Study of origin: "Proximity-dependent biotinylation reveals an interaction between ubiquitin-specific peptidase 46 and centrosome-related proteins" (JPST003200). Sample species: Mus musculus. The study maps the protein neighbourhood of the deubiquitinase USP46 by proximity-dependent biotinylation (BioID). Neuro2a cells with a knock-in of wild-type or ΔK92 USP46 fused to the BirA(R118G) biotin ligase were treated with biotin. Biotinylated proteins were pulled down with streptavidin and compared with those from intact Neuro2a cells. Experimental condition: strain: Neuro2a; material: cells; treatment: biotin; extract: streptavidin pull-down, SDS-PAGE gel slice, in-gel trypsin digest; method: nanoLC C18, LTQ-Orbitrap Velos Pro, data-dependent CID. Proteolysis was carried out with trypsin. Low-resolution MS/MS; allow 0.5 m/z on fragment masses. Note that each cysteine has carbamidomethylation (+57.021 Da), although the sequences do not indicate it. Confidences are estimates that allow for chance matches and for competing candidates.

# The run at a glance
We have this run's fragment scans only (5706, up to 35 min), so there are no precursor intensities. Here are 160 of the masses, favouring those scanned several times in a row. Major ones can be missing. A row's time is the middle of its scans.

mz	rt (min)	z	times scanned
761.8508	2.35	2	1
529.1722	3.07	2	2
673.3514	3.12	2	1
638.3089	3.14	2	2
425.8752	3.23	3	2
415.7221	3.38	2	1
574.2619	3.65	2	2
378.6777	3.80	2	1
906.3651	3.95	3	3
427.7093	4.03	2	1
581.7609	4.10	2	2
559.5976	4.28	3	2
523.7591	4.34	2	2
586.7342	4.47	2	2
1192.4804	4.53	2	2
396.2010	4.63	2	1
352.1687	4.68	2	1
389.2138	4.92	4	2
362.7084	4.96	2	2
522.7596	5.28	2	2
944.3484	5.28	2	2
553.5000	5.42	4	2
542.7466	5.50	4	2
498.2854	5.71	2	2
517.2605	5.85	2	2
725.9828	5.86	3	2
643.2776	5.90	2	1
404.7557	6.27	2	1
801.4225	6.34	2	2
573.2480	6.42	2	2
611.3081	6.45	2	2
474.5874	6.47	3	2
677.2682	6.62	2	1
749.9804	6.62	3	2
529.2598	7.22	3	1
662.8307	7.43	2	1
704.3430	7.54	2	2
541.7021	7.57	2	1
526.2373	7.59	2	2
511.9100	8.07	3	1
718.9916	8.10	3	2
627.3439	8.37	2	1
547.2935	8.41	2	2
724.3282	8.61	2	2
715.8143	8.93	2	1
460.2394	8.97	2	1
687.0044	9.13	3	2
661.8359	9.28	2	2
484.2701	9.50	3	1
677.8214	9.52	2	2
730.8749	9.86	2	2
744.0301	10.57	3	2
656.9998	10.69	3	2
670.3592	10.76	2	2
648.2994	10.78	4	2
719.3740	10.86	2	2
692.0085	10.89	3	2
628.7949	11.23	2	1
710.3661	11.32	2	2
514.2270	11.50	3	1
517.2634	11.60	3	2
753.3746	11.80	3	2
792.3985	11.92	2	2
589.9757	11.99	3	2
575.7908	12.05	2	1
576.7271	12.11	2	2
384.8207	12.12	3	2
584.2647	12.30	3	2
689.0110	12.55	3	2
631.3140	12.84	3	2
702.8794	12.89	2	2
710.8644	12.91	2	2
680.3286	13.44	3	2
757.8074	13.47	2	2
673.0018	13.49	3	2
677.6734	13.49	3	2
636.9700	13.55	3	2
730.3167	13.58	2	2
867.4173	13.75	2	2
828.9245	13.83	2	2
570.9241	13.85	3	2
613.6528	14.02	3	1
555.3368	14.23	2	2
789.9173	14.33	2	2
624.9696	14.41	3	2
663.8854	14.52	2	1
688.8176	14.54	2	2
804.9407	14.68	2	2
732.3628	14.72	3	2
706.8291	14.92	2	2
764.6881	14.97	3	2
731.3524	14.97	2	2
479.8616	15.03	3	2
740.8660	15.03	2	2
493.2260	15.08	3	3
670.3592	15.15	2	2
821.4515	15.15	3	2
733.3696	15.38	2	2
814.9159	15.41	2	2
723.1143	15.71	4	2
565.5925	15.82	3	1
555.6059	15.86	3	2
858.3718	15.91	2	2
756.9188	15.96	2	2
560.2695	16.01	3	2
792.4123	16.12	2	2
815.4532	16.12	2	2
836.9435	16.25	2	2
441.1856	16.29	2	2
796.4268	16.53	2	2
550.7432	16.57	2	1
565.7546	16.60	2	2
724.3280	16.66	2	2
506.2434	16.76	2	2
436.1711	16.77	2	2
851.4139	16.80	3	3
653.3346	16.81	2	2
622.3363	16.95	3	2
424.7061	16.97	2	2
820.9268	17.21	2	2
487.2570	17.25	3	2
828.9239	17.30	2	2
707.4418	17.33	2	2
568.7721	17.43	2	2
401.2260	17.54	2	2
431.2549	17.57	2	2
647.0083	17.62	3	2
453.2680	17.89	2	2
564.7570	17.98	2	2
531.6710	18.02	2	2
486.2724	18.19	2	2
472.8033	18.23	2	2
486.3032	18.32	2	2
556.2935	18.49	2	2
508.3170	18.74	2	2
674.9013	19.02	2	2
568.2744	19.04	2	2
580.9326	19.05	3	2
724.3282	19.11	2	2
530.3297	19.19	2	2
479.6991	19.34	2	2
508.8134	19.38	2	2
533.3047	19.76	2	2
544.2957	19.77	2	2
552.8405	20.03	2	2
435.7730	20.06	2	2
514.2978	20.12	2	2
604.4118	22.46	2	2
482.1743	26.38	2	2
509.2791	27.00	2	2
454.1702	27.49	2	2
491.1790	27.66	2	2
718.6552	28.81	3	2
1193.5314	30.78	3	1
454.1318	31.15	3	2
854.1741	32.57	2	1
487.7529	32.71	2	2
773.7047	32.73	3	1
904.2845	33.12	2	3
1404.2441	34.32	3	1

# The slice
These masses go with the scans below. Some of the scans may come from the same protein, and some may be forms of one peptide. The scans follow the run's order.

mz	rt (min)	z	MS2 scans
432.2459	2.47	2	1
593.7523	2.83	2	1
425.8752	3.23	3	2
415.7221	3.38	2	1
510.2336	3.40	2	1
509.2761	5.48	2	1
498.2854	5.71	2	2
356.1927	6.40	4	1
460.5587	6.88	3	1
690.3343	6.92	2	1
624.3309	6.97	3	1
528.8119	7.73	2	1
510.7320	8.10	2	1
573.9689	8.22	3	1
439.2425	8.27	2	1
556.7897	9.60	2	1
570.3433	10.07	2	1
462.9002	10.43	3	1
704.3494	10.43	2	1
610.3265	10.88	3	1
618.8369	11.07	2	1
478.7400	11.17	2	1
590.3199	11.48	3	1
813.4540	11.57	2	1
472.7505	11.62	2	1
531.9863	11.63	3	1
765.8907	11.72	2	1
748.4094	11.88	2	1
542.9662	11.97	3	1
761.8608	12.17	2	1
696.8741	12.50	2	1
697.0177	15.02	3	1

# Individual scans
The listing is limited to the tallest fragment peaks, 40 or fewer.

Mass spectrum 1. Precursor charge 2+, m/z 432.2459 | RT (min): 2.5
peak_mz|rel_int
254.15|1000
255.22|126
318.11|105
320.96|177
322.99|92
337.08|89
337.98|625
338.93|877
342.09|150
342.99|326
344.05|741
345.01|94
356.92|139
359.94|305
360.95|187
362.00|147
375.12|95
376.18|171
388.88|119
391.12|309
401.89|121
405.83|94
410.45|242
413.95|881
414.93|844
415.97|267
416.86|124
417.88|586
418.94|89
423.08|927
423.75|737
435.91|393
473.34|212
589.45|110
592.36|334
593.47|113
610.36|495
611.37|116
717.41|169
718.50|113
Leading candidate: RPHPTQK
Estimated confidence: 95%
Source protein: Acetyl-CoA carboxylase 1 (Acaca, Q5SWU9)
Matched peaks: b2 = 254.15; y3 = 376.18; b3 = 391.12; precursor-H2O++ = 423.08; y4 = 473.34; b5 = 589.45; y5 = 610.36; y5 M+1 = 611.37; b6 = 717.41

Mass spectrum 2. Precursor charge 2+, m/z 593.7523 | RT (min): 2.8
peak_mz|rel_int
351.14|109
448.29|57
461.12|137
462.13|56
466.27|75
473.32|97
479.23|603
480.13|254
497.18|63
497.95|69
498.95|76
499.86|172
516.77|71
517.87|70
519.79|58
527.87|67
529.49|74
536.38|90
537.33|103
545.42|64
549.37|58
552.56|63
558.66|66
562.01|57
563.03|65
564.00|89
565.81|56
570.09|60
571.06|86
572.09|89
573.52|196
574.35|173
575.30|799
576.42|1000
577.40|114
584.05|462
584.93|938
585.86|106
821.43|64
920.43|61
Leading candidate: EHVEDEGESR
Estimated confidence: 65%
Source protein: Acetyl-CoA carboxylase 1 (Acaca, Q5SWU9), if the peptide is right
Matched peaks: y4 = 448.29; y8++ = 461.12; precursor-H2O++ = 584.93; y7 = 821.43; y8 = 920.43

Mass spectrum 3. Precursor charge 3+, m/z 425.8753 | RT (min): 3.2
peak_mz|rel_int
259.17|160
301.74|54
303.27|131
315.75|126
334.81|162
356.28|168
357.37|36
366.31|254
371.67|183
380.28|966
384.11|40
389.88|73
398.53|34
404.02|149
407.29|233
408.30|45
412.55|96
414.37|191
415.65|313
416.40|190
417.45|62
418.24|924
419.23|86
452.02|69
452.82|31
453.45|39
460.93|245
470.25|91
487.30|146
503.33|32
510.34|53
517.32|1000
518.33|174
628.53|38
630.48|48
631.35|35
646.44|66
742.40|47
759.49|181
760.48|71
Leading candidate: KQVNCEVDQR
Estimated confidence: 99%
Source protein: Acetyl-CoA carboxylase 1 (Acaca, Q5SWU9)
Matched peaks: y4++ = 259.17; y2 = 303.27; b5++ = 315.75; b3 = 356.28; b3 M+1 = 357.37; b6++ = 380.28; y6++ = 404.02; y3 = 418.24; y3 M+1 = 419.23; y7++ = 460.93; b4 = 470.25; b8++ = 487.30; y8++ = 510.34; y4 = 517.32; y4 M+1 = 518.33; b5 = 630.48; y5 = 646.44; b6-NH3 = 742.40; b6 = 759.49; b6 M+1 = 760.48

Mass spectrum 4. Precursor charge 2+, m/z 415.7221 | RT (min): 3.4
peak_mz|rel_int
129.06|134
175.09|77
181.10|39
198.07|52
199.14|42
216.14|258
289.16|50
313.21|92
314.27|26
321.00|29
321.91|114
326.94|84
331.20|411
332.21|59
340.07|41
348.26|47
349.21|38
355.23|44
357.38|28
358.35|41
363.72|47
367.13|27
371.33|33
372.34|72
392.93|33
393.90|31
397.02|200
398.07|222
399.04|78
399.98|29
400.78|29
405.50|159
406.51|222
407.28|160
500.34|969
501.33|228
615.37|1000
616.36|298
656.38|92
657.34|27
Leading candidate: SKDPIDR
Estimated confidence: 98%
Source protein: Acetyl-CoA carboxylase 1 (Acaca, Q5SWU9)
Matched peaks: y1 = 175.09; b2-H2O = 198.07; b2 = 216.14; b3-H2O = 313.21; b3 = 331.20; y6++ = 372.34; y4 = 500.34; y4 M+1 = 501.33; y5 = 615.37; y5 M+1 = 616.36; b6 = 656.38; b6 M+1 = 657.34

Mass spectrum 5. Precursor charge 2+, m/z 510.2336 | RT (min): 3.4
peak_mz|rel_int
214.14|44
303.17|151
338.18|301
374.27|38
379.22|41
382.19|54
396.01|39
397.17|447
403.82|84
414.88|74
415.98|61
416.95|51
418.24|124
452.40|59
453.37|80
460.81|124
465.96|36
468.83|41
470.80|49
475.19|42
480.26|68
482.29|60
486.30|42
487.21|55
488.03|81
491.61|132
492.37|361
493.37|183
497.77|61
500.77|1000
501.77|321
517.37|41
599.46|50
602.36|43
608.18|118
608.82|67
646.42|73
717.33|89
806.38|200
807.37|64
Against scan 3, the neutral mass is about 256.15 Da lighter. The peaks in common include scan 3's y2, y3, y4, y5, y6++ and y7++. Shifted by that mass: that scan's b4 to 214.14 (b2 here), b5 to 374.27 (b3 here).
Leading candidate: VNCEVDQR
Estimated confidence: 99%
Source protein: Acetyl-CoA carboxylase 1 (Acaca, Q5SWU9)
Matched peaks: b2 = 214.14; y2 = 303.17; b3 = 374.27; y6++ = 403.82; y3 = 418.24; y7++ = 460.81; a4 = 475.19; b4-NH3 = 486.30; precursor-H2O++ = 500.77; y4 = 517.37; b5 = 602.36; y5 = 646.42; b6 = 717.33; y6 = 806.38; y6 M+1 = 807.37

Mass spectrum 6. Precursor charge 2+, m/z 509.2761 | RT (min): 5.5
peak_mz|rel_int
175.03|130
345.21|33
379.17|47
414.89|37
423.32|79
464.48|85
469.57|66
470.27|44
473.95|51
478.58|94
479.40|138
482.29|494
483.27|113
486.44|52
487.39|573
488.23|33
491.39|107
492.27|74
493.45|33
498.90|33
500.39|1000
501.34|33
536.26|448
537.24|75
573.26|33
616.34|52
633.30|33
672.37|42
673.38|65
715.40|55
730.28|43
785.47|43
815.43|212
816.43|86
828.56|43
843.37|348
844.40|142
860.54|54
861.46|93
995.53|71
Leading candidate: ATLVEHGIR + a sodium ion in place of a proton (+21.982 Da) (site open)
Estimated confidence: 90%
Source protein: Acetyl-CoA carboxylase 1 (Acaca, Q5SWU9)
Matched peaks: y1 = 175.03; y3 = 345.21; y7++ = 423.32; y8++ = 473.95; y4 = 482.29; y4 M+1 = 483.27; precursor-H2O++ = 500.39; b5 = 536.26; b5 M+1 = 537.24; y5-NH3 = 616.34; y5 = 633.30; b6 = 673.38; y6-NH3 = 715.40; b7 = 730.28; a8 = 815.43; y7-NH3 = 828.56; b8 = 843.37; b8 M+1 = 844.40

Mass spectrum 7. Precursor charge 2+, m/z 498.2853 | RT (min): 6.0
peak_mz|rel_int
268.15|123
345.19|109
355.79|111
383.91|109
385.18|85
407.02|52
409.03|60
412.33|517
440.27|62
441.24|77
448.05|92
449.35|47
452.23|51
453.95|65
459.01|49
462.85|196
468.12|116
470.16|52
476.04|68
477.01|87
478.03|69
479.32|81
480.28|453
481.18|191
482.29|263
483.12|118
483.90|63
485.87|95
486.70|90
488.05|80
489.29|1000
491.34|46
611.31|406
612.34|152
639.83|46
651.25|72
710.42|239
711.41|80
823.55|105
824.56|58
Compared with scan 6, this peptide measures about 21.98 Da lighter. The peaks in common include that scan's y3 and y4. Moved by the same mass, divided by the ion's charge: scan 6's b6 to 651.25, y5 to 611.31, y7++ to 412.33, y8++ to 462.85.
Leading candidate: ATLVEHGIR
Estimated confidence: 99%
Source protein: Acetyl-CoA carboxylase 1 (Acaca, Q5SWU9)
Matched peaks: b3-H2O = 268.15; y3 = 345.19; y6++ = 355.79; b4 = 385.18; y7++ = 412.33; y8++ = 462.85; y4 = 482.29; precursor-H2O++ = 489.29; y5 = 611.31; y5 M+1 = 612.34; b6 = 651.25; y6 = 710.42; y6 M+1 = 711.41; y7 = 823.55; y7 M+1 = 824.56

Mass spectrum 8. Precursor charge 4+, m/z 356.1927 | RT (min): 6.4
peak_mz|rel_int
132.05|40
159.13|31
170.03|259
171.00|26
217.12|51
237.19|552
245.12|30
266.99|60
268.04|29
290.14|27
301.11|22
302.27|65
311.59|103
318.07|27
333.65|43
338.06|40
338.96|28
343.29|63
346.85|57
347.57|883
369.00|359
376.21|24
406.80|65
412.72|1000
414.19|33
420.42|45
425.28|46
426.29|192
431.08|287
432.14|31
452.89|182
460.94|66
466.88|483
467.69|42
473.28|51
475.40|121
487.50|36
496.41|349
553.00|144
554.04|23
Leading candidate: WMLAGRPHPTQK
Estimated confidence: 99%
Source protein: Acetyl-CoA carboxylase 1 (Acaca, Q5SWU9)
Matched peaks: y4++ = 237.19; a2 = 290.14; b2 = 318.07; y10+++ = 369.00; y3 = 376.21; y11+++ = 412.72; b11+++ = 426.29; b3 = 431.08; b3 M+1 = 432.14; y8++ = 460.94; y4 = 473.28; b8++ = 475.40; y9++ = 496.41; y10++ = 553.00

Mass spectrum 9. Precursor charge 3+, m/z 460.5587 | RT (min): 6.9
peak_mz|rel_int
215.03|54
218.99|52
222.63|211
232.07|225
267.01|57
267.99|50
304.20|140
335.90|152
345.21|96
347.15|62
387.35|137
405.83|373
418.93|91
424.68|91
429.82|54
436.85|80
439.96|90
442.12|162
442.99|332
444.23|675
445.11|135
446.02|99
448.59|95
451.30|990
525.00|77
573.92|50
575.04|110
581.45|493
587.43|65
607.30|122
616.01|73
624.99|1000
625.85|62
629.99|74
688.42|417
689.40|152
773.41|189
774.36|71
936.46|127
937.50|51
Leading candidate: MSLKSPEYPDGR
Estimated confidence: 99%
Source protein: Acetyl-CoA carboxylase 1 (Acaca, Q5SWU9)
Matched peaks: y2-NH3 = 215.03; b2 = 218.99; y4++ = 222.63; y2 = 232.07; a3 or y5++ = 304.20; y3 = 347.15; b7++ = 387.35; y4 = 444.23; y4 M+1 = 445.11; y9++ = 525.00; b10++ = 575.04; y10++ = 581.45; y5 = 607.30; y11-H2O++ = 616.01; y11++ = 624.99; b7 = 773.41; b7 M+1 = 774.36; b8 = 936.46; b8 M+1 = 937.50

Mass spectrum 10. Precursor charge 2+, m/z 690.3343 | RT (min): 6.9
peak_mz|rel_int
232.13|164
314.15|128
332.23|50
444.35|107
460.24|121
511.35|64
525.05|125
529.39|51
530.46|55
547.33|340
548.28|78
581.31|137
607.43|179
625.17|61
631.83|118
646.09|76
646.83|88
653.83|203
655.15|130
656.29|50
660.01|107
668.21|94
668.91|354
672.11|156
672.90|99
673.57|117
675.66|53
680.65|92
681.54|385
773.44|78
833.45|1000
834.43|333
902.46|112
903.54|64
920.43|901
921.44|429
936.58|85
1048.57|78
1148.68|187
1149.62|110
Same neutral mass as scan 9, in a different charge state and at about the same time. Recurring here: scan 9's b7, b8, y2, y4, y5, y9++, y10++ and y11++.
Leading candidate: MSLKSPEYPDGR
Estimated confidence: 99%
Source protein: Acetyl-CoA carboxylase 1 (Acaca, Q5SWU9)
Matched peaks: y2 = 232.13; b3-H2O = 314.15; b3 = 332.23; y4 = 444.35; b4 = 460.24; y9++ = 525.05; b5-H2O = 529.39; b5-NH3 = 530.46; b5 = 547.33; b5 M+1 = 548.28; y10++ = 581.31; y5 = 607.43; y11++ = 625.17; precursor-H2O++ = 681.54; b7 = 773.44; y7 = 833.45; y7 M+1 = 834.43; y8-H2O = 902.46; y8 = 920.43; y8 M+1 = 921.44; b8 = 936.58; y9 = 1048.57; b10 = 1148.68; b10 M+1 = 1149.62

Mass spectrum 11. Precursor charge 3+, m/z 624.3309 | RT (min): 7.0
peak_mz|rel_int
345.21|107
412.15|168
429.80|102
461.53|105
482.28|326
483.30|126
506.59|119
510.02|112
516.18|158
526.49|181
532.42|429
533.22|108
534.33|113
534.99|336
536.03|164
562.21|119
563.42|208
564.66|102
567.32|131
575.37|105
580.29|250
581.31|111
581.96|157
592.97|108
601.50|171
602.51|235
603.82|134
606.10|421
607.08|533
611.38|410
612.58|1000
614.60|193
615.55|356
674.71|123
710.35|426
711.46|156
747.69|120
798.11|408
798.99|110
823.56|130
Relative to scan 7, this peptide measures about 875.41 Da heavier. Recurring here: scan 7's y3, y4, y5, y6 and y7.
Leading candidate: EFTQQNKATLVEHGIR
Estimated confidence: 99%
Source protein: Acetyl-CoA carboxylase 1 (Acaca, Q5SWU9)
Matched peaks: y3 = 345.21; y4 = 482.28; y4 M+1 = 483.30; y14+++ = 532.42; y10++ = 562.21; y5 = 611.38; y6 = 710.35; y6 M+1 = 711.46; y13++ = 747.69; y14++ = 798.11; y7 = 823.56

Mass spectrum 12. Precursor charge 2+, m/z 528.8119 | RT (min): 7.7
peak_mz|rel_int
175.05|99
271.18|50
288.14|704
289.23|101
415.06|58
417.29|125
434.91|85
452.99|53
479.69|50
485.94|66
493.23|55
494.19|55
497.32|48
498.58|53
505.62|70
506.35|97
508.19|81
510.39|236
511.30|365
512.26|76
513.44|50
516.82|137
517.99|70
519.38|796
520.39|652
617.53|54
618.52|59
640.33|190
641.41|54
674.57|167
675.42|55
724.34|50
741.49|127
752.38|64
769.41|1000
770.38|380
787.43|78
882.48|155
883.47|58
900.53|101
Leading candidate: RIGLAEEIR
Estimated confidence: 99%
Source protein: Acetyl-CoA carboxylase 1 (Acaca, Q5SWU9)
Matched peaks: y1 = 175.05; y2-NH3 = 271.18; y2 = 288.14; y3 = 417.29; b5-H2O = 493.23; b5-NH3 = 494.19; b5 = 511.30; b5 M+1 = 512.26; precursor-H2O++ = 519.38; b6 = 640.33; b6 M+1 = 641.41; a7 = 741.49; b7-NH3 = 752.38; b7 = 769.41; b7 M+1 = 770.38; y7 = 787.43; b8 = 882.48; y8 = 900.53

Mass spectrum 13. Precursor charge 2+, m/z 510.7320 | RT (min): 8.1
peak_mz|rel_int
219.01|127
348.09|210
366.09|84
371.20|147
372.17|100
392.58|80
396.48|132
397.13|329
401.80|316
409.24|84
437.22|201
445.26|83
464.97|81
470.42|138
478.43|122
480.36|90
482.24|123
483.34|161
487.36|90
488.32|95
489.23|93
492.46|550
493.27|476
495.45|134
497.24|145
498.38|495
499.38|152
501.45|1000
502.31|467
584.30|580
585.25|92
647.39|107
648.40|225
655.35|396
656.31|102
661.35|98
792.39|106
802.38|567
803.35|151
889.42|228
Leading candidate: MSFASNLNH
Estimated confidence: 99%
Source protein: Acetyl-CoA carboxylase 1 (Acaca, Q5SWU9)
Matched peaks: b2 = 219.01; b3-H2O = 348.09; b3 = 366.09; y7++ = 401.80; a4 = 409.24; b4 = 437.22; y8++ = 445.26; y4 = 497.24; precursor-H2O++ = 501.45; y5 = 584.30; y5 M+1 = 585.25; y6 = 655.35; y6 M+1 = 656.31; y7 = 802.38; y7 M+1 = 803.35; y8 = 889.42

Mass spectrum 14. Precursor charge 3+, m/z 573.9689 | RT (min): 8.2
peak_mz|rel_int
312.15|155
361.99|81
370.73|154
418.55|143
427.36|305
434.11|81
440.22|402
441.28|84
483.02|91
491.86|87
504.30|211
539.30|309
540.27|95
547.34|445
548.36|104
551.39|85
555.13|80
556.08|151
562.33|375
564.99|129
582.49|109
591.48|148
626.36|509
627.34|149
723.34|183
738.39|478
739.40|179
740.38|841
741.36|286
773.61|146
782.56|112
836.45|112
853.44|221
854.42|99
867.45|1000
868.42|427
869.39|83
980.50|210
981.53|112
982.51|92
Leading candidate: RAYIAYELNSVQHR
Estimated confidence: 99%
Source protein: Acetyl-CoA carboxylase 1 (Acaca, Q5SWU9)
Matched peaks: y2 = 312.15; y6++ = 370.73; y7++ = 427.36; b7++ = 434.11; y3 = 440.22; y3 M+1 = 441.28; y8++ = 491.86; b4 = 504.30; y4 = 539.30; y4 M+1 = 540.27; a5 or b9++ = 547.34; b10-H2O++ = 582.49; b10++ = 591.48; y5 = 626.36; y5 M+1 = 627.34; y6-NH3 = 723.34; b6 = 738.39; b6 M+1 = 739.40; y6 = 740.38; y6 M+1 = 741.36; b13++ or y13-H2O++ = 773.61; y13++ = 782.56; y7-NH3 = 836.45; y7 = 853.44; y7 M+1 = 854.42; b7 = 867.45; b7 M+1 = 868.42; b8 = 980.50; b8 M+1 = 981.53

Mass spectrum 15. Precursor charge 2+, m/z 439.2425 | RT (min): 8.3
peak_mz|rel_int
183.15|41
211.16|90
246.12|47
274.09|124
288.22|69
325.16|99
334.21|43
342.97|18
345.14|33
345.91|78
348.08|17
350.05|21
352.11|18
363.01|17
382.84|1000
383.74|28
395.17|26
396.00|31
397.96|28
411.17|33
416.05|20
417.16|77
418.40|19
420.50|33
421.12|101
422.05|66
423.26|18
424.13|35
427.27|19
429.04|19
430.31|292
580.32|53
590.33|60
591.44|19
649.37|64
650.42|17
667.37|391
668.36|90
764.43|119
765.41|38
Leading candidate: LPSYELR
Estimated confidence: 99%
Source protein: Acetyl-CoA carboxylase 1 (Acaca, Q5SWU9) (or a close relative)
Matched peaks: a2 = 183.15; b2 = 211.16; y2 = 288.22; y5-H2O++ = 325.16; y5++ = 334.21; y6++ = 382.84; y3 = 417.16; precursor-H2O++ = 430.31; y4 = 580.32; b5 = 590.33; b5 M+1 = 591.44; y5-H2O = 649.37; y5 = 667.37; y5 M+1 = 668.36; y6 = 764.43; y6 M+1 = 765.41

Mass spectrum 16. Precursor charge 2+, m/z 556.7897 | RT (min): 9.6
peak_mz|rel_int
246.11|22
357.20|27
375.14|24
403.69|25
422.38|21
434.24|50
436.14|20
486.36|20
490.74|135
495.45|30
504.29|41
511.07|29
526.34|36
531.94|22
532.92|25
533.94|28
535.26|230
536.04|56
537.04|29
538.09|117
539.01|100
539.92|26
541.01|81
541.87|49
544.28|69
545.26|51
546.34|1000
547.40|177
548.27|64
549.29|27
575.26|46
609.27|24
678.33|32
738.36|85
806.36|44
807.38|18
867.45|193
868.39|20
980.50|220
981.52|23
Compared with scan 14, this peptide measures about 607.32 Da lighter. Shared peaks include scan 14's b4, b6, b7 and b8. Shifted by that mass: that scan's y7 to 246.11 (y2 here).
Leading candidate: RAYIAYELN
Estimated confidence: 99%
Source protein: Acetyl-CoA carboxylase 1 (Acaca, Q5SWU9)
Matched peaks: y2 = 246.11; y3-H2O = 357.20; y3 = 375.14; b8++ = 490.74; b4 = 504.29; y4 = 538.09; b5 = 575.26; y5 = 609.27; b6 = 738.36; b7 = 867.45; b8 = 980.50; b8 M+1 = 981.52

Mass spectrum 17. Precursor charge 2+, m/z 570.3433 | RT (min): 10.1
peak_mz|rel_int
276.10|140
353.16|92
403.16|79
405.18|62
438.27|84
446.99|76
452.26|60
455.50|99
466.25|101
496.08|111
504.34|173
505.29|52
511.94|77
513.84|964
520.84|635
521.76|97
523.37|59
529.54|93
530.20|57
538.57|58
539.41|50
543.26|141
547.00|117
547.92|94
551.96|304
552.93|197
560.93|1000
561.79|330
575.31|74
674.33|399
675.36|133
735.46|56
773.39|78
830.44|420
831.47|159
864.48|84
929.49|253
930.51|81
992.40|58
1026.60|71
Leading candidate: IPVGVVAVETR
Estimated confidence: 99%
Source protein: Acetyl-CoA carboxylase 1 (Acaca, Q5SWU9)
Matched peaks: y2 = 276.10; y3 = 405.18; a5 = 438.27; b5 = 466.25; y4 = 504.34; y4 M+1 = 505.29; y10++ = 513.84; precursor-H2O++ = 560.93; y5 = 575.31; y6 = 674.33; y6 M+1 = 675.36; b8 = 735.46; y7 = 773.39; y8 = 830.44; y8 M+1 = 831.47; b9 = 864.48; y9 = 929.49; y9 M+1 = 930.51; y10 = 1026.60

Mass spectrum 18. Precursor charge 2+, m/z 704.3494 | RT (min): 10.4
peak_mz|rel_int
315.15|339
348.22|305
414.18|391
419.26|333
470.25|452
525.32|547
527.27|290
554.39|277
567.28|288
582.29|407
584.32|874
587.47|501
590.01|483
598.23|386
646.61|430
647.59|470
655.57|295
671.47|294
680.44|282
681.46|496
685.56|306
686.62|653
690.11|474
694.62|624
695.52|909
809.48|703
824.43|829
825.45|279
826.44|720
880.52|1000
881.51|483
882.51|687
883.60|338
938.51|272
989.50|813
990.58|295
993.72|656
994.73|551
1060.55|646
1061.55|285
Leading candidate: AYIAYELNSVQH
Estimated confidence: 99%
Source protein: Acetyl-CoA carboxylase 1 (Acaca, Q5SWU9)
Matched peaks: b3 = 348.22; b4 = 419.26; y4 = 470.25; a5 = 554.39; y5-NH3 = 567.28; b5 = 582.29; y5 = 584.32; y10++ = 587.47; y6-NH3 = 680.44; precursor-H2O++ = 695.52; b7 = 824.43; b7 M+1 = 825.45; y7 = 826.44; b8 = 938.51; y8 = 989.50; y8 M+1 = 990.58; y9 = 1060.55; y9 M+1 = 1061.55

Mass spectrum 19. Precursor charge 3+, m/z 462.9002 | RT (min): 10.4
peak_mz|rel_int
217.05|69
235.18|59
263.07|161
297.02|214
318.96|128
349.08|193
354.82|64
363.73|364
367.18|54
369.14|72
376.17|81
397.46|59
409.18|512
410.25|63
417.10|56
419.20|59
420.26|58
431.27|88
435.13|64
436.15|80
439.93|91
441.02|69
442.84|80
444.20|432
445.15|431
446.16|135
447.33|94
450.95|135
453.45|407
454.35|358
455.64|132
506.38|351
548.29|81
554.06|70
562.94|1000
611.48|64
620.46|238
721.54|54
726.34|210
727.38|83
Leading candidate: FDLTAIPCANHK
Estimated confidence: 99%
Source protein: Acetyl-CoA carboxylase 1 (Acaca, Q5SWU9)
Matched peaks: b2 = 263.07; y6++ = 363.73; b3 = 376.17; b8-H2O++ = 450.95; y8++ = 455.64; y9++ = 506.38; b5 = 548.29; y10++ = 562.94; y11++ = 620.46; y6 = 726.34; y6 M+1 = 727.38

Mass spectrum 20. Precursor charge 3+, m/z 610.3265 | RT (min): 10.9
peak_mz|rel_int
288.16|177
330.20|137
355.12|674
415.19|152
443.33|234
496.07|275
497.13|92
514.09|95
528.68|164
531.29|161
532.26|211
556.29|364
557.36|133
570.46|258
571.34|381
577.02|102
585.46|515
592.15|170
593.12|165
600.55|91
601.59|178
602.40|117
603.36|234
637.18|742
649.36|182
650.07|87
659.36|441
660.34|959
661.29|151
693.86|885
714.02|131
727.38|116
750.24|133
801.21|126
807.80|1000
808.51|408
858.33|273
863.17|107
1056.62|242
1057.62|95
Leading candidate: ITDIIGKEEGLGAEN(+0.98)LR
Estimated confidence: 98%
Source protein: Acetyl-CoA carboxylase 1 (Acaca, Q5SWU9)
Matched peaks: y2 = 288.16; b3 = 330.20; b4 = 443.33; b10++ = 528.68; y4 = 532.26; b5 = 556.29; b5 M+1 = 557.36; b11++ = 585.46; y5 = 603.36; y12++ = 637.18; b13++ = 649.36; y6 = 660.34; y6 M+1 = 661.29; y13++ = 693.86; b14++ = 714.02; y14++ = 750.24; y15++ = 807.80; y16++ = 858.33; b10 = 1056.62; b10 M+1 = 1057.62

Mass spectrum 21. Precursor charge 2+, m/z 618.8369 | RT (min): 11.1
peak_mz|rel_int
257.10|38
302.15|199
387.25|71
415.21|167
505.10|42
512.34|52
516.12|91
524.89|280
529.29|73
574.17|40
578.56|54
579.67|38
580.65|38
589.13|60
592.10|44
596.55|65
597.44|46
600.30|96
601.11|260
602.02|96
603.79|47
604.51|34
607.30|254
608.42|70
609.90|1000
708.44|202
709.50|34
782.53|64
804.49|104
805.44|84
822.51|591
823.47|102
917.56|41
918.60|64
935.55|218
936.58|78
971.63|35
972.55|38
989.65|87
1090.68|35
Leading candidate: GMLINTPYVTK
Estimated confidence: 99%
Source protein: Acetyl-CoA carboxylase 1 (Acaca, Q5SWU9) (or a close relative)
Matched peaks: b3 = 302.15; a4 = 387.25; b4 = 415.21; b5-NH3 = 512.34; y9++ = 524.89; b5 = 529.29; y5 = 607.30; y5 M+1 = 608.42; precursor-H2O++ = 609.90; y6 = 708.44; y7-H2O = 804.49; y7 = 822.51; y7 M+1 = 823.47; y8-H2O = 917.56; y8-NH3 = 918.60; y8 = 935.55; y8 M+1 = 936.58; b9-H2O = 971.63; b9-NH3 = 972.55; b9 = 989.65; b10 = 1090.68

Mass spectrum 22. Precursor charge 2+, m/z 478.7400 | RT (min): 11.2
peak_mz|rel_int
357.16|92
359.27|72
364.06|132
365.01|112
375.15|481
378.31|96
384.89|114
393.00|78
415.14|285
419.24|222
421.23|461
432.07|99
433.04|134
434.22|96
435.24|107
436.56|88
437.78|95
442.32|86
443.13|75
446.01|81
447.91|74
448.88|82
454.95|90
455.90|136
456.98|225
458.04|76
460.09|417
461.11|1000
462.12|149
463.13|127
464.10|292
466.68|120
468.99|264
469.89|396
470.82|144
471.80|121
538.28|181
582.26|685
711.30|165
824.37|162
Compared with scan 16, the neutral mass is about 156.10 Da lighter. The peaks in common include scan 16's y3 and y4. Moved by the same mass: scan 16's b5 to 419.24 (b4 here), b6 to 582.26 (b5 here), b7 to 711.30 (b6 here), b8 to 824.37 (b7 here).
Leading candidate: AYIAYELN
Estimated confidence: 95%
Source protein: Acetyl-CoA carboxylase 1 (Acaca, Q5SWU9)
Matched peaks: y3-H2O = 357.16; y3 = 375.15; b4 = 419.24; precursor-H2O++ = 469.89; y4 = 538.28; b5 = 582.26; b6 = 711.30; b7 = 824.37

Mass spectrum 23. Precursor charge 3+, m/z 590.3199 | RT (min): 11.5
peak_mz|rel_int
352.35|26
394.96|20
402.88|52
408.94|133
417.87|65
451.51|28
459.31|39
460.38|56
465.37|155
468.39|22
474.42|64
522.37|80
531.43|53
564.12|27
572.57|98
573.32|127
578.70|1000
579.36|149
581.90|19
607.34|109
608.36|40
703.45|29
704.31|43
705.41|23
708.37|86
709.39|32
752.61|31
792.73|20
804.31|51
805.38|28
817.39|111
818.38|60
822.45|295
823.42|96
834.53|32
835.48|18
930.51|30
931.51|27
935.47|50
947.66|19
Relative to scan 21, this peptide measures about 532.28 Da heavier. Recurring here: that scan's y5, y6, y7 and y8. Shifted by that mass: scan 21's b3 to 834.53 (b8 here).
Leading candidate: QGPLHGMLINTPYVTK
Estimated confidence: 90%
Source protein: Acetyl-CoA carboxylase 1 (Acaca, Q5SWU9)
Matched peaks: b8-H2O++ = 408.94; b8++ = 417.87; b9-H2O++ = 465.37; y8++ = 468.39; b9++ = 474.42; b10++ = 531.43; y5 = 607.34; y5 M+1 = 608.36; b7-NH3 = 704.31; b7-NH3 M+1 = 705.41; y6 = 708.37; y6 M+1 = 709.39; b8-NH3 = 817.39; b8-NH3 M+1 = 818.38; y7 = 822.45; y7 M+1 = 823.42; b8 = 834.53; b8 M+1 = 835.48; b9-NH3 = 930.51; y8 = 935.47

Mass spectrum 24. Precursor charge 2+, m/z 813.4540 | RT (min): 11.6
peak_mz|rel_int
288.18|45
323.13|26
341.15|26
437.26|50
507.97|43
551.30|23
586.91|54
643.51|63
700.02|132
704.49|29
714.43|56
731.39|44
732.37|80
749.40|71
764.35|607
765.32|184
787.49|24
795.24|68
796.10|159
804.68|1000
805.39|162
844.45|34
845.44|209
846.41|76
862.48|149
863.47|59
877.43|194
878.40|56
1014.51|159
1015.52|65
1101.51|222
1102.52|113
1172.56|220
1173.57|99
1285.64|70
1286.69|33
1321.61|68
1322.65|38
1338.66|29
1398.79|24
Compared with scan 15, the neutral mass is about 748.42 Da heavier. The peaks in common include scan 15's y2 and y6. Shifted by that mass: scan 15's b5 to 1338.66 (b12 here).
Leading candidate: QVLIASHLPSYELR
Estimated confidence: 99%
Source protein: Acetyl-CoA carboxylase 1 (Acaca, Q5SWU9) (or a close relative)
Matched peaks: y2 = 288.18; b3-H2O = 323.13; b3 = 341.15; b4-NH3 = 437.26; y8++ = 507.97; y9++ = 551.30; y10++ = 586.91; y11++ = 643.51; y12++ = 700.02; b7-H2O = 731.39; b7-NH3 = 732.37; b7 = 749.40; y6 = 764.35; y6 M+1 = 765.32; precursor-H2O++ = 804.68; precursor-NH3++ = 805.39; b8-H2O = 844.45; b8-NH3 = 845.44; b8-NH3 M+1 = 846.41; b8 = 862.48; b8 M+1 = 863.47; y7 = 877.43; y7 M+1 = 878.40; y8 = 1014.51; y8 M+1 = 1015.52; y9 = 1101.51; y9 M+1 = 1102.52; y10 = 1172.56; y10 M+1 = 1173.57; y11 = 1285.64; y11 M+1 = 1286.69; b12-NH3 = 1321.61; b12-NH3 M+1 = 1322.65; b12 = 1338.66; y12 = 1398.79

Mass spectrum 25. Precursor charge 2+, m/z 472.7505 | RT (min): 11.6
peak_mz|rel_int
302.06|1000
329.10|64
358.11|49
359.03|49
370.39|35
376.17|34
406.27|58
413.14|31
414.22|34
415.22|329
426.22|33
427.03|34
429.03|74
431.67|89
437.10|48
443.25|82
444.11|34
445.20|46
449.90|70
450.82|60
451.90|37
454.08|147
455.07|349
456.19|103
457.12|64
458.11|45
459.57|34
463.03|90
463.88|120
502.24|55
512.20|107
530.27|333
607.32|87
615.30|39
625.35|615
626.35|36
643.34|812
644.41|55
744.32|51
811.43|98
Leading candidate: TVELSIPAD
Estimated confidence: 99%
Source protein: Acetyl-CoA carboxylase 1 (Acaca, Q5SWU9)
Matched peaks: y3 or a3 = 302.06; y4 = 415.22; b4 = 443.25; b4 M+1 = 444.11; precursor-H2O++ = 463.88; b5-H2O = 512.20; b5 = 530.27; b6-H2O = 625.35; b6-H2O M+1 = 626.35; b6 = 643.34; b6 M+1 = 644.41; y7 = 744.32; b8 = 811.43

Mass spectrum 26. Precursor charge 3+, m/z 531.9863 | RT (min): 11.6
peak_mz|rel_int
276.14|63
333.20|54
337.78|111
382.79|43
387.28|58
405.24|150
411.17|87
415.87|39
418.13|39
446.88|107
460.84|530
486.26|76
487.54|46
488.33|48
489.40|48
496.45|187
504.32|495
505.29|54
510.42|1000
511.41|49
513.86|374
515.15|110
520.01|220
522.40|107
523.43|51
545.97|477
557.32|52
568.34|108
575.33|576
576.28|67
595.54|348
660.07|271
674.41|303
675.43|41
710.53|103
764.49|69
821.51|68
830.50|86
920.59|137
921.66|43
Compared with scan 17, this peptide measures about 454.27 Da heavier. Recurring here: that scan's y2, y3, y4, y5, y6, y8 and y10++. Moved by the same mass: scan 17's b5 to 920.59 (b10 here).
Leading candidate: ARLGGIPVGVVAVETR
Estimated confidence: 99%
Source protein: Acetyl-CoA carboxylase 1 (Acaca, Q5SWU9)
Matched peaks: y2 = 276.14; b7++ = 333.20; y6++ = 337.78; b8++ = 382.79; y3 = 405.24; b9++ = 411.17; y8++ = 415.87; b10++ = 460.84; y4-H2O = 486.26; y4 = 504.32; y4 M+1 = 505.29; b11++ = 510.42; y10++ = 513.86; b12++ = 545.97; y5-H2O = 557.32; b6 = 568.34; y5 = 575.33; y5 M+1 = 576.28; b13++ = 595.54; b14++ = 660.07; y6 = 674.41; y6 M+1 = 675.43; b15++ = 710.53; b8 = 764.49; b9 = 821.51; y8 = 830.50; b10 = 920.59; b10 M+1 = 921.66

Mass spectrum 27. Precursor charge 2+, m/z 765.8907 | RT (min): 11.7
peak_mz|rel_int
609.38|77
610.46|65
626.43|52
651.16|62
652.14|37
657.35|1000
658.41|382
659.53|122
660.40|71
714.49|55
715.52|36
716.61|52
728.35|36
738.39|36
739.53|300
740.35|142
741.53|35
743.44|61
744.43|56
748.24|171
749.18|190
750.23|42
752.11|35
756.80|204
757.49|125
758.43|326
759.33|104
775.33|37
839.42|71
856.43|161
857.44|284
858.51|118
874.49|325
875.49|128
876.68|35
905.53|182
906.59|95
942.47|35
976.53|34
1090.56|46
Leading candidate: VLLDNAFTPPCQR
Estimated confidence: 99%
Source protein: Acetyl-CoA carboxylase 1 (Acaca, Q5SWU9)
Matched peaks: b6-NH3 = 609.38; b6 = 626.43; y5 = 657.35; y5 M+1 = 658.41; precursor-H2O++ = 756.80; y6 = 758.43; y6 M+1 = 759.33; b8-H2O = 856.43; b8-NH3 = 857.44; b8-NH3 M+1 = 858.51; b8 = 874.49; b8 M+1 = 875.49; y7 = 905.53; y7 M+1 = 906.59; y8 = 976.53; y9 = 1090.56

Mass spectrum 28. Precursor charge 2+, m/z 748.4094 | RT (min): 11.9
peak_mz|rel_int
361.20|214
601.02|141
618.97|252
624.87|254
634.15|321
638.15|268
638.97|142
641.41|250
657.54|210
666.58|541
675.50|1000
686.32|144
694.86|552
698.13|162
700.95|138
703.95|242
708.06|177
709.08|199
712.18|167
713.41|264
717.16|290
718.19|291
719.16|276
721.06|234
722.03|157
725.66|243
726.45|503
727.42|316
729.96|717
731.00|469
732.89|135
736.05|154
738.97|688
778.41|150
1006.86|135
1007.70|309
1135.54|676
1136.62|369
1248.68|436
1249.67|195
Leading candidate: TIQVENSHLILTGA
Estimated confidence: 75%
Source protein: Acetyl-CoA carboxylase 1 (Acaca, Q5SWU9), if the peptide is right
Matched peaks: y4 = 361.20; b11++ = 624.87; y12++ = 641.41; b12++ = 675.50; y13++ = 698.13; b13++ = 703.95; precursor-H2O++ = 738.97; b10 = 1135.54; b10 M+1 = 1136.62; b11 = 1248.68; b11 M+1 = 1249.67

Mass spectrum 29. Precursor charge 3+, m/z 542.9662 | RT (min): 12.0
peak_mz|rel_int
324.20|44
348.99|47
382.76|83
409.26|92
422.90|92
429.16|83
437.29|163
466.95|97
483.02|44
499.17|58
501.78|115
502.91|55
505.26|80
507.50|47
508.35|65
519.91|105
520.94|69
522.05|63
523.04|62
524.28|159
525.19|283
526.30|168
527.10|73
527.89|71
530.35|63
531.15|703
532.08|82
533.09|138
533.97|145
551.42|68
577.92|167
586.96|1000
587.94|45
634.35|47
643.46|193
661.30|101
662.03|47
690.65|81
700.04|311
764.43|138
Relative to scan 24, the neutral mass is about 0.98 Da heavier. Shared peaks include that scan's y6, y9++, y10++, y11++ and y12++.
Leading candidate: Q(+0.98)VLIASHLPSYELR
Estimated confidence: 98%
Source protein: Acetyl-CoA carboxylase 1 (Acaca, Q5SWU9) (or a close relative)
Matched peaks: b3-H2O = 324.20; y6++ = 382.76; b4-H2O = 437.29; b10++ = 524.28; y9++ = 551.42; y10++ = 586.96; y11++ = 643.46; b12-H2O++ = 661.30; y12++ = 700.04; y6 = 764.43

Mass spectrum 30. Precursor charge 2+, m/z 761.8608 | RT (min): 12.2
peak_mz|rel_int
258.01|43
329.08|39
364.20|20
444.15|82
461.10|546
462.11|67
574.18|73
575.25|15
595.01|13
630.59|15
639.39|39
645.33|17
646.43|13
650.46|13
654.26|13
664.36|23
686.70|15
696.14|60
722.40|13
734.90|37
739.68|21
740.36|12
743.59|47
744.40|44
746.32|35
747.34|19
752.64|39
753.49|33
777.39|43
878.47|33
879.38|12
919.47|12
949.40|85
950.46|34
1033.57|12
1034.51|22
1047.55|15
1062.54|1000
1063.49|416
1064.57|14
Leading candidate: MRNFDLTAIPCAN
Estimated confidence: 99%
Source protein: Acetyl-CoA carboxylase 1 (Acaca, Q5SWU9)
Matched peaks: y4-NH3 = 444.15; y4 = 461.10; y4 M+1 = 462.11; y5 = 574.18; y5 M+1 = 575.25; b5 = 664.36; y7 = 746.32; y7 M+1 = 747.34; b6 = 777.39; b7 = 878.47; b7 M+1 = 879.38; b8 = 949.40; b8 M+1 = 950.46; a9 = 1034.51; b9 = 1062.54; b9 M+1 = 1063.49

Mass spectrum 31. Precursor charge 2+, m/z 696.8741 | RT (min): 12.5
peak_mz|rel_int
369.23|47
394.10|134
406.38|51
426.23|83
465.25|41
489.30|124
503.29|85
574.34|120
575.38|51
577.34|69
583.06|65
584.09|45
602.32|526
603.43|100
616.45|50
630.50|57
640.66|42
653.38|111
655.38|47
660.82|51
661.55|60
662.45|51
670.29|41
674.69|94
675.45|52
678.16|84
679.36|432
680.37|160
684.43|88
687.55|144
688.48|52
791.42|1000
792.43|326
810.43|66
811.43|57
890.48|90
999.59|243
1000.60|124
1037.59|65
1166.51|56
Leading candidate: IIEFVPTKAPYD
Estimated confidence: 99%
Source protein: Acetyl-CoA carboxylase 1 (Acaca, Q5SWU9)
Matched peaks: y3 = 394.10; y4 = 465.25; b4 = 503.29; a5 = 574.34; b5 = 602.32; b5 M+1 = 603.43; y7 = 791.42; y7 M+1 = 792.43; y8 = 890.48; b9 = 999.59; b9 M+1 = 1000.60; y9 = 1037.59; y10 = 1166.51

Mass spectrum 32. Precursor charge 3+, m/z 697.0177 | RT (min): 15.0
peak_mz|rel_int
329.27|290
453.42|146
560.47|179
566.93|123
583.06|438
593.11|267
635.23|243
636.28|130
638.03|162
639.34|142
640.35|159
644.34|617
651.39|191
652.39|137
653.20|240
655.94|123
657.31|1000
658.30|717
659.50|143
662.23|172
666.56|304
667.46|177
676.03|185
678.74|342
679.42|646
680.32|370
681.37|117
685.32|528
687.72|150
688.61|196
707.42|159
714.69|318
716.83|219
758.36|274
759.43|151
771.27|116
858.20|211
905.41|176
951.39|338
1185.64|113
Against scan 27, this peptide measures about 558.26 Da heavier. The peaks in common include that scan's y5, y6 and y7.
Leading candidate: VASVSDVLLDNAFTPPCQR
Estimated confidence: 90%
Source protein: Acetyl-CoA carboxylase 1 (Acaca, Q5SWU9)
Matched peaks: y5++ or a4 = 329.27; y7++ = 453.42; b12++ = 593.11; y5-H2O = 639.34; b7-H2O or y5-NH3 = 640.35; y5 = 657.31; b13++ = 666.56; y12-H2O++ = 707.42; b14++ or y12++ = 716.83; y6 = 758.36; y6 M+1 = 759.43; y7 = 905.41

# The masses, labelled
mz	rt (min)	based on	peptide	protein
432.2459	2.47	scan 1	RPHPTQK	Acaca
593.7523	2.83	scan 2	EHVEDEGESR (uncertain)	Acaca, if the peptide is right
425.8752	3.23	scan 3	KQVNCEVDQR	Acaca
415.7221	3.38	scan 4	SKDPIDR	Acaca
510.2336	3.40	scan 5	VNCEVDQR	Acaca
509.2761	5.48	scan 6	ATLVEHGIR plus a sodium ion in place of a proton (+21.982 Da), site not determined	Acaca
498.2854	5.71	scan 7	ATLVEHGIR	Acaca
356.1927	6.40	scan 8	WMLAGRPHPTQK	Acaca
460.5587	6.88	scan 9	MSLKSPEYPDGR	Acaca
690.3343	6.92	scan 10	MSLKSPEYPDGR	Acaca
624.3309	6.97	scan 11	EFTQQNKATLVEHGIR	Acaca
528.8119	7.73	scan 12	RIGLAEEIR	Acaca
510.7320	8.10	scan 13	MSFASNLNH	Acaca
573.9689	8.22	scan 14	RAYIAYELNSVQHR	Acaca
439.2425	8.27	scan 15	LPSYELR	Acaca (or a close relative)
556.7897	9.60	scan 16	RAYIAYELN	Acaca
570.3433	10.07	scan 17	IPVGVVAVETR	Acaca
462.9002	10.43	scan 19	FDLTAIPCANHK	Acaca
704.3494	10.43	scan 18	AYIAYELNSVQH	Acaca
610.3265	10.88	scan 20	ITDIIGKEEGLGAEN(+0.98)LR	Acaca
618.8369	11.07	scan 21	GMLINTPYVTK	Acaca (or a close relative)
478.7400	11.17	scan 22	AYIAYELN	Acaca
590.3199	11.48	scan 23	QGPLHGMLINTPYVTK	Acaca
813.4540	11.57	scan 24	QVLIASHLPSYELR	Acaca (or a close relative)
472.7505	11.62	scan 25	TVELSIPAD	Acaca
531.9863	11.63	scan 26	ARLGGIPVGVVAVETR	Acaca
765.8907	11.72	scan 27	VLLDNAFTPPCQR	Acaca
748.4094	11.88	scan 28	TIQVENSHLILTGA (uncertain)	Acaca, if the peptide is right
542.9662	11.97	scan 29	Q(+0.98)VLIASHLPSYELR	Acaca (or a close relative)
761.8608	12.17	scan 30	MRNFDLTAIPCAN	Acaca
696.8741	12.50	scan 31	IIEFVPTKAPYD	Acaca
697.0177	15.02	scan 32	VASVSDVLLDNAFTPPCQR	Acaca

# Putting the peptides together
- Scans 1, 3, 4, 5, 6, 7, 8, 9, 10, 11, 12, 13, 14, 15, 16, 17, 18, 19, 20, 21, 22, 23, 24, 25, 26, 27, 29, 30, 31 and 32: 27 peptides of Acetyl-CoA carboxylase 1 (Acaca, Q5SWU9). These scans cover residues 1082-1095, 1155-1168, 1199-1207, 1213-1231, 1309-1324, 1337-1346, 1385-1399, 1564-1579, 1663-1674, 1722-1730, 1781-1797, 1914-1932, 1935-1946 and 1975-1999 of its 2345 residues. 3 of the peptides could also come from a close relative. Scans 2 and 28 may belong here too.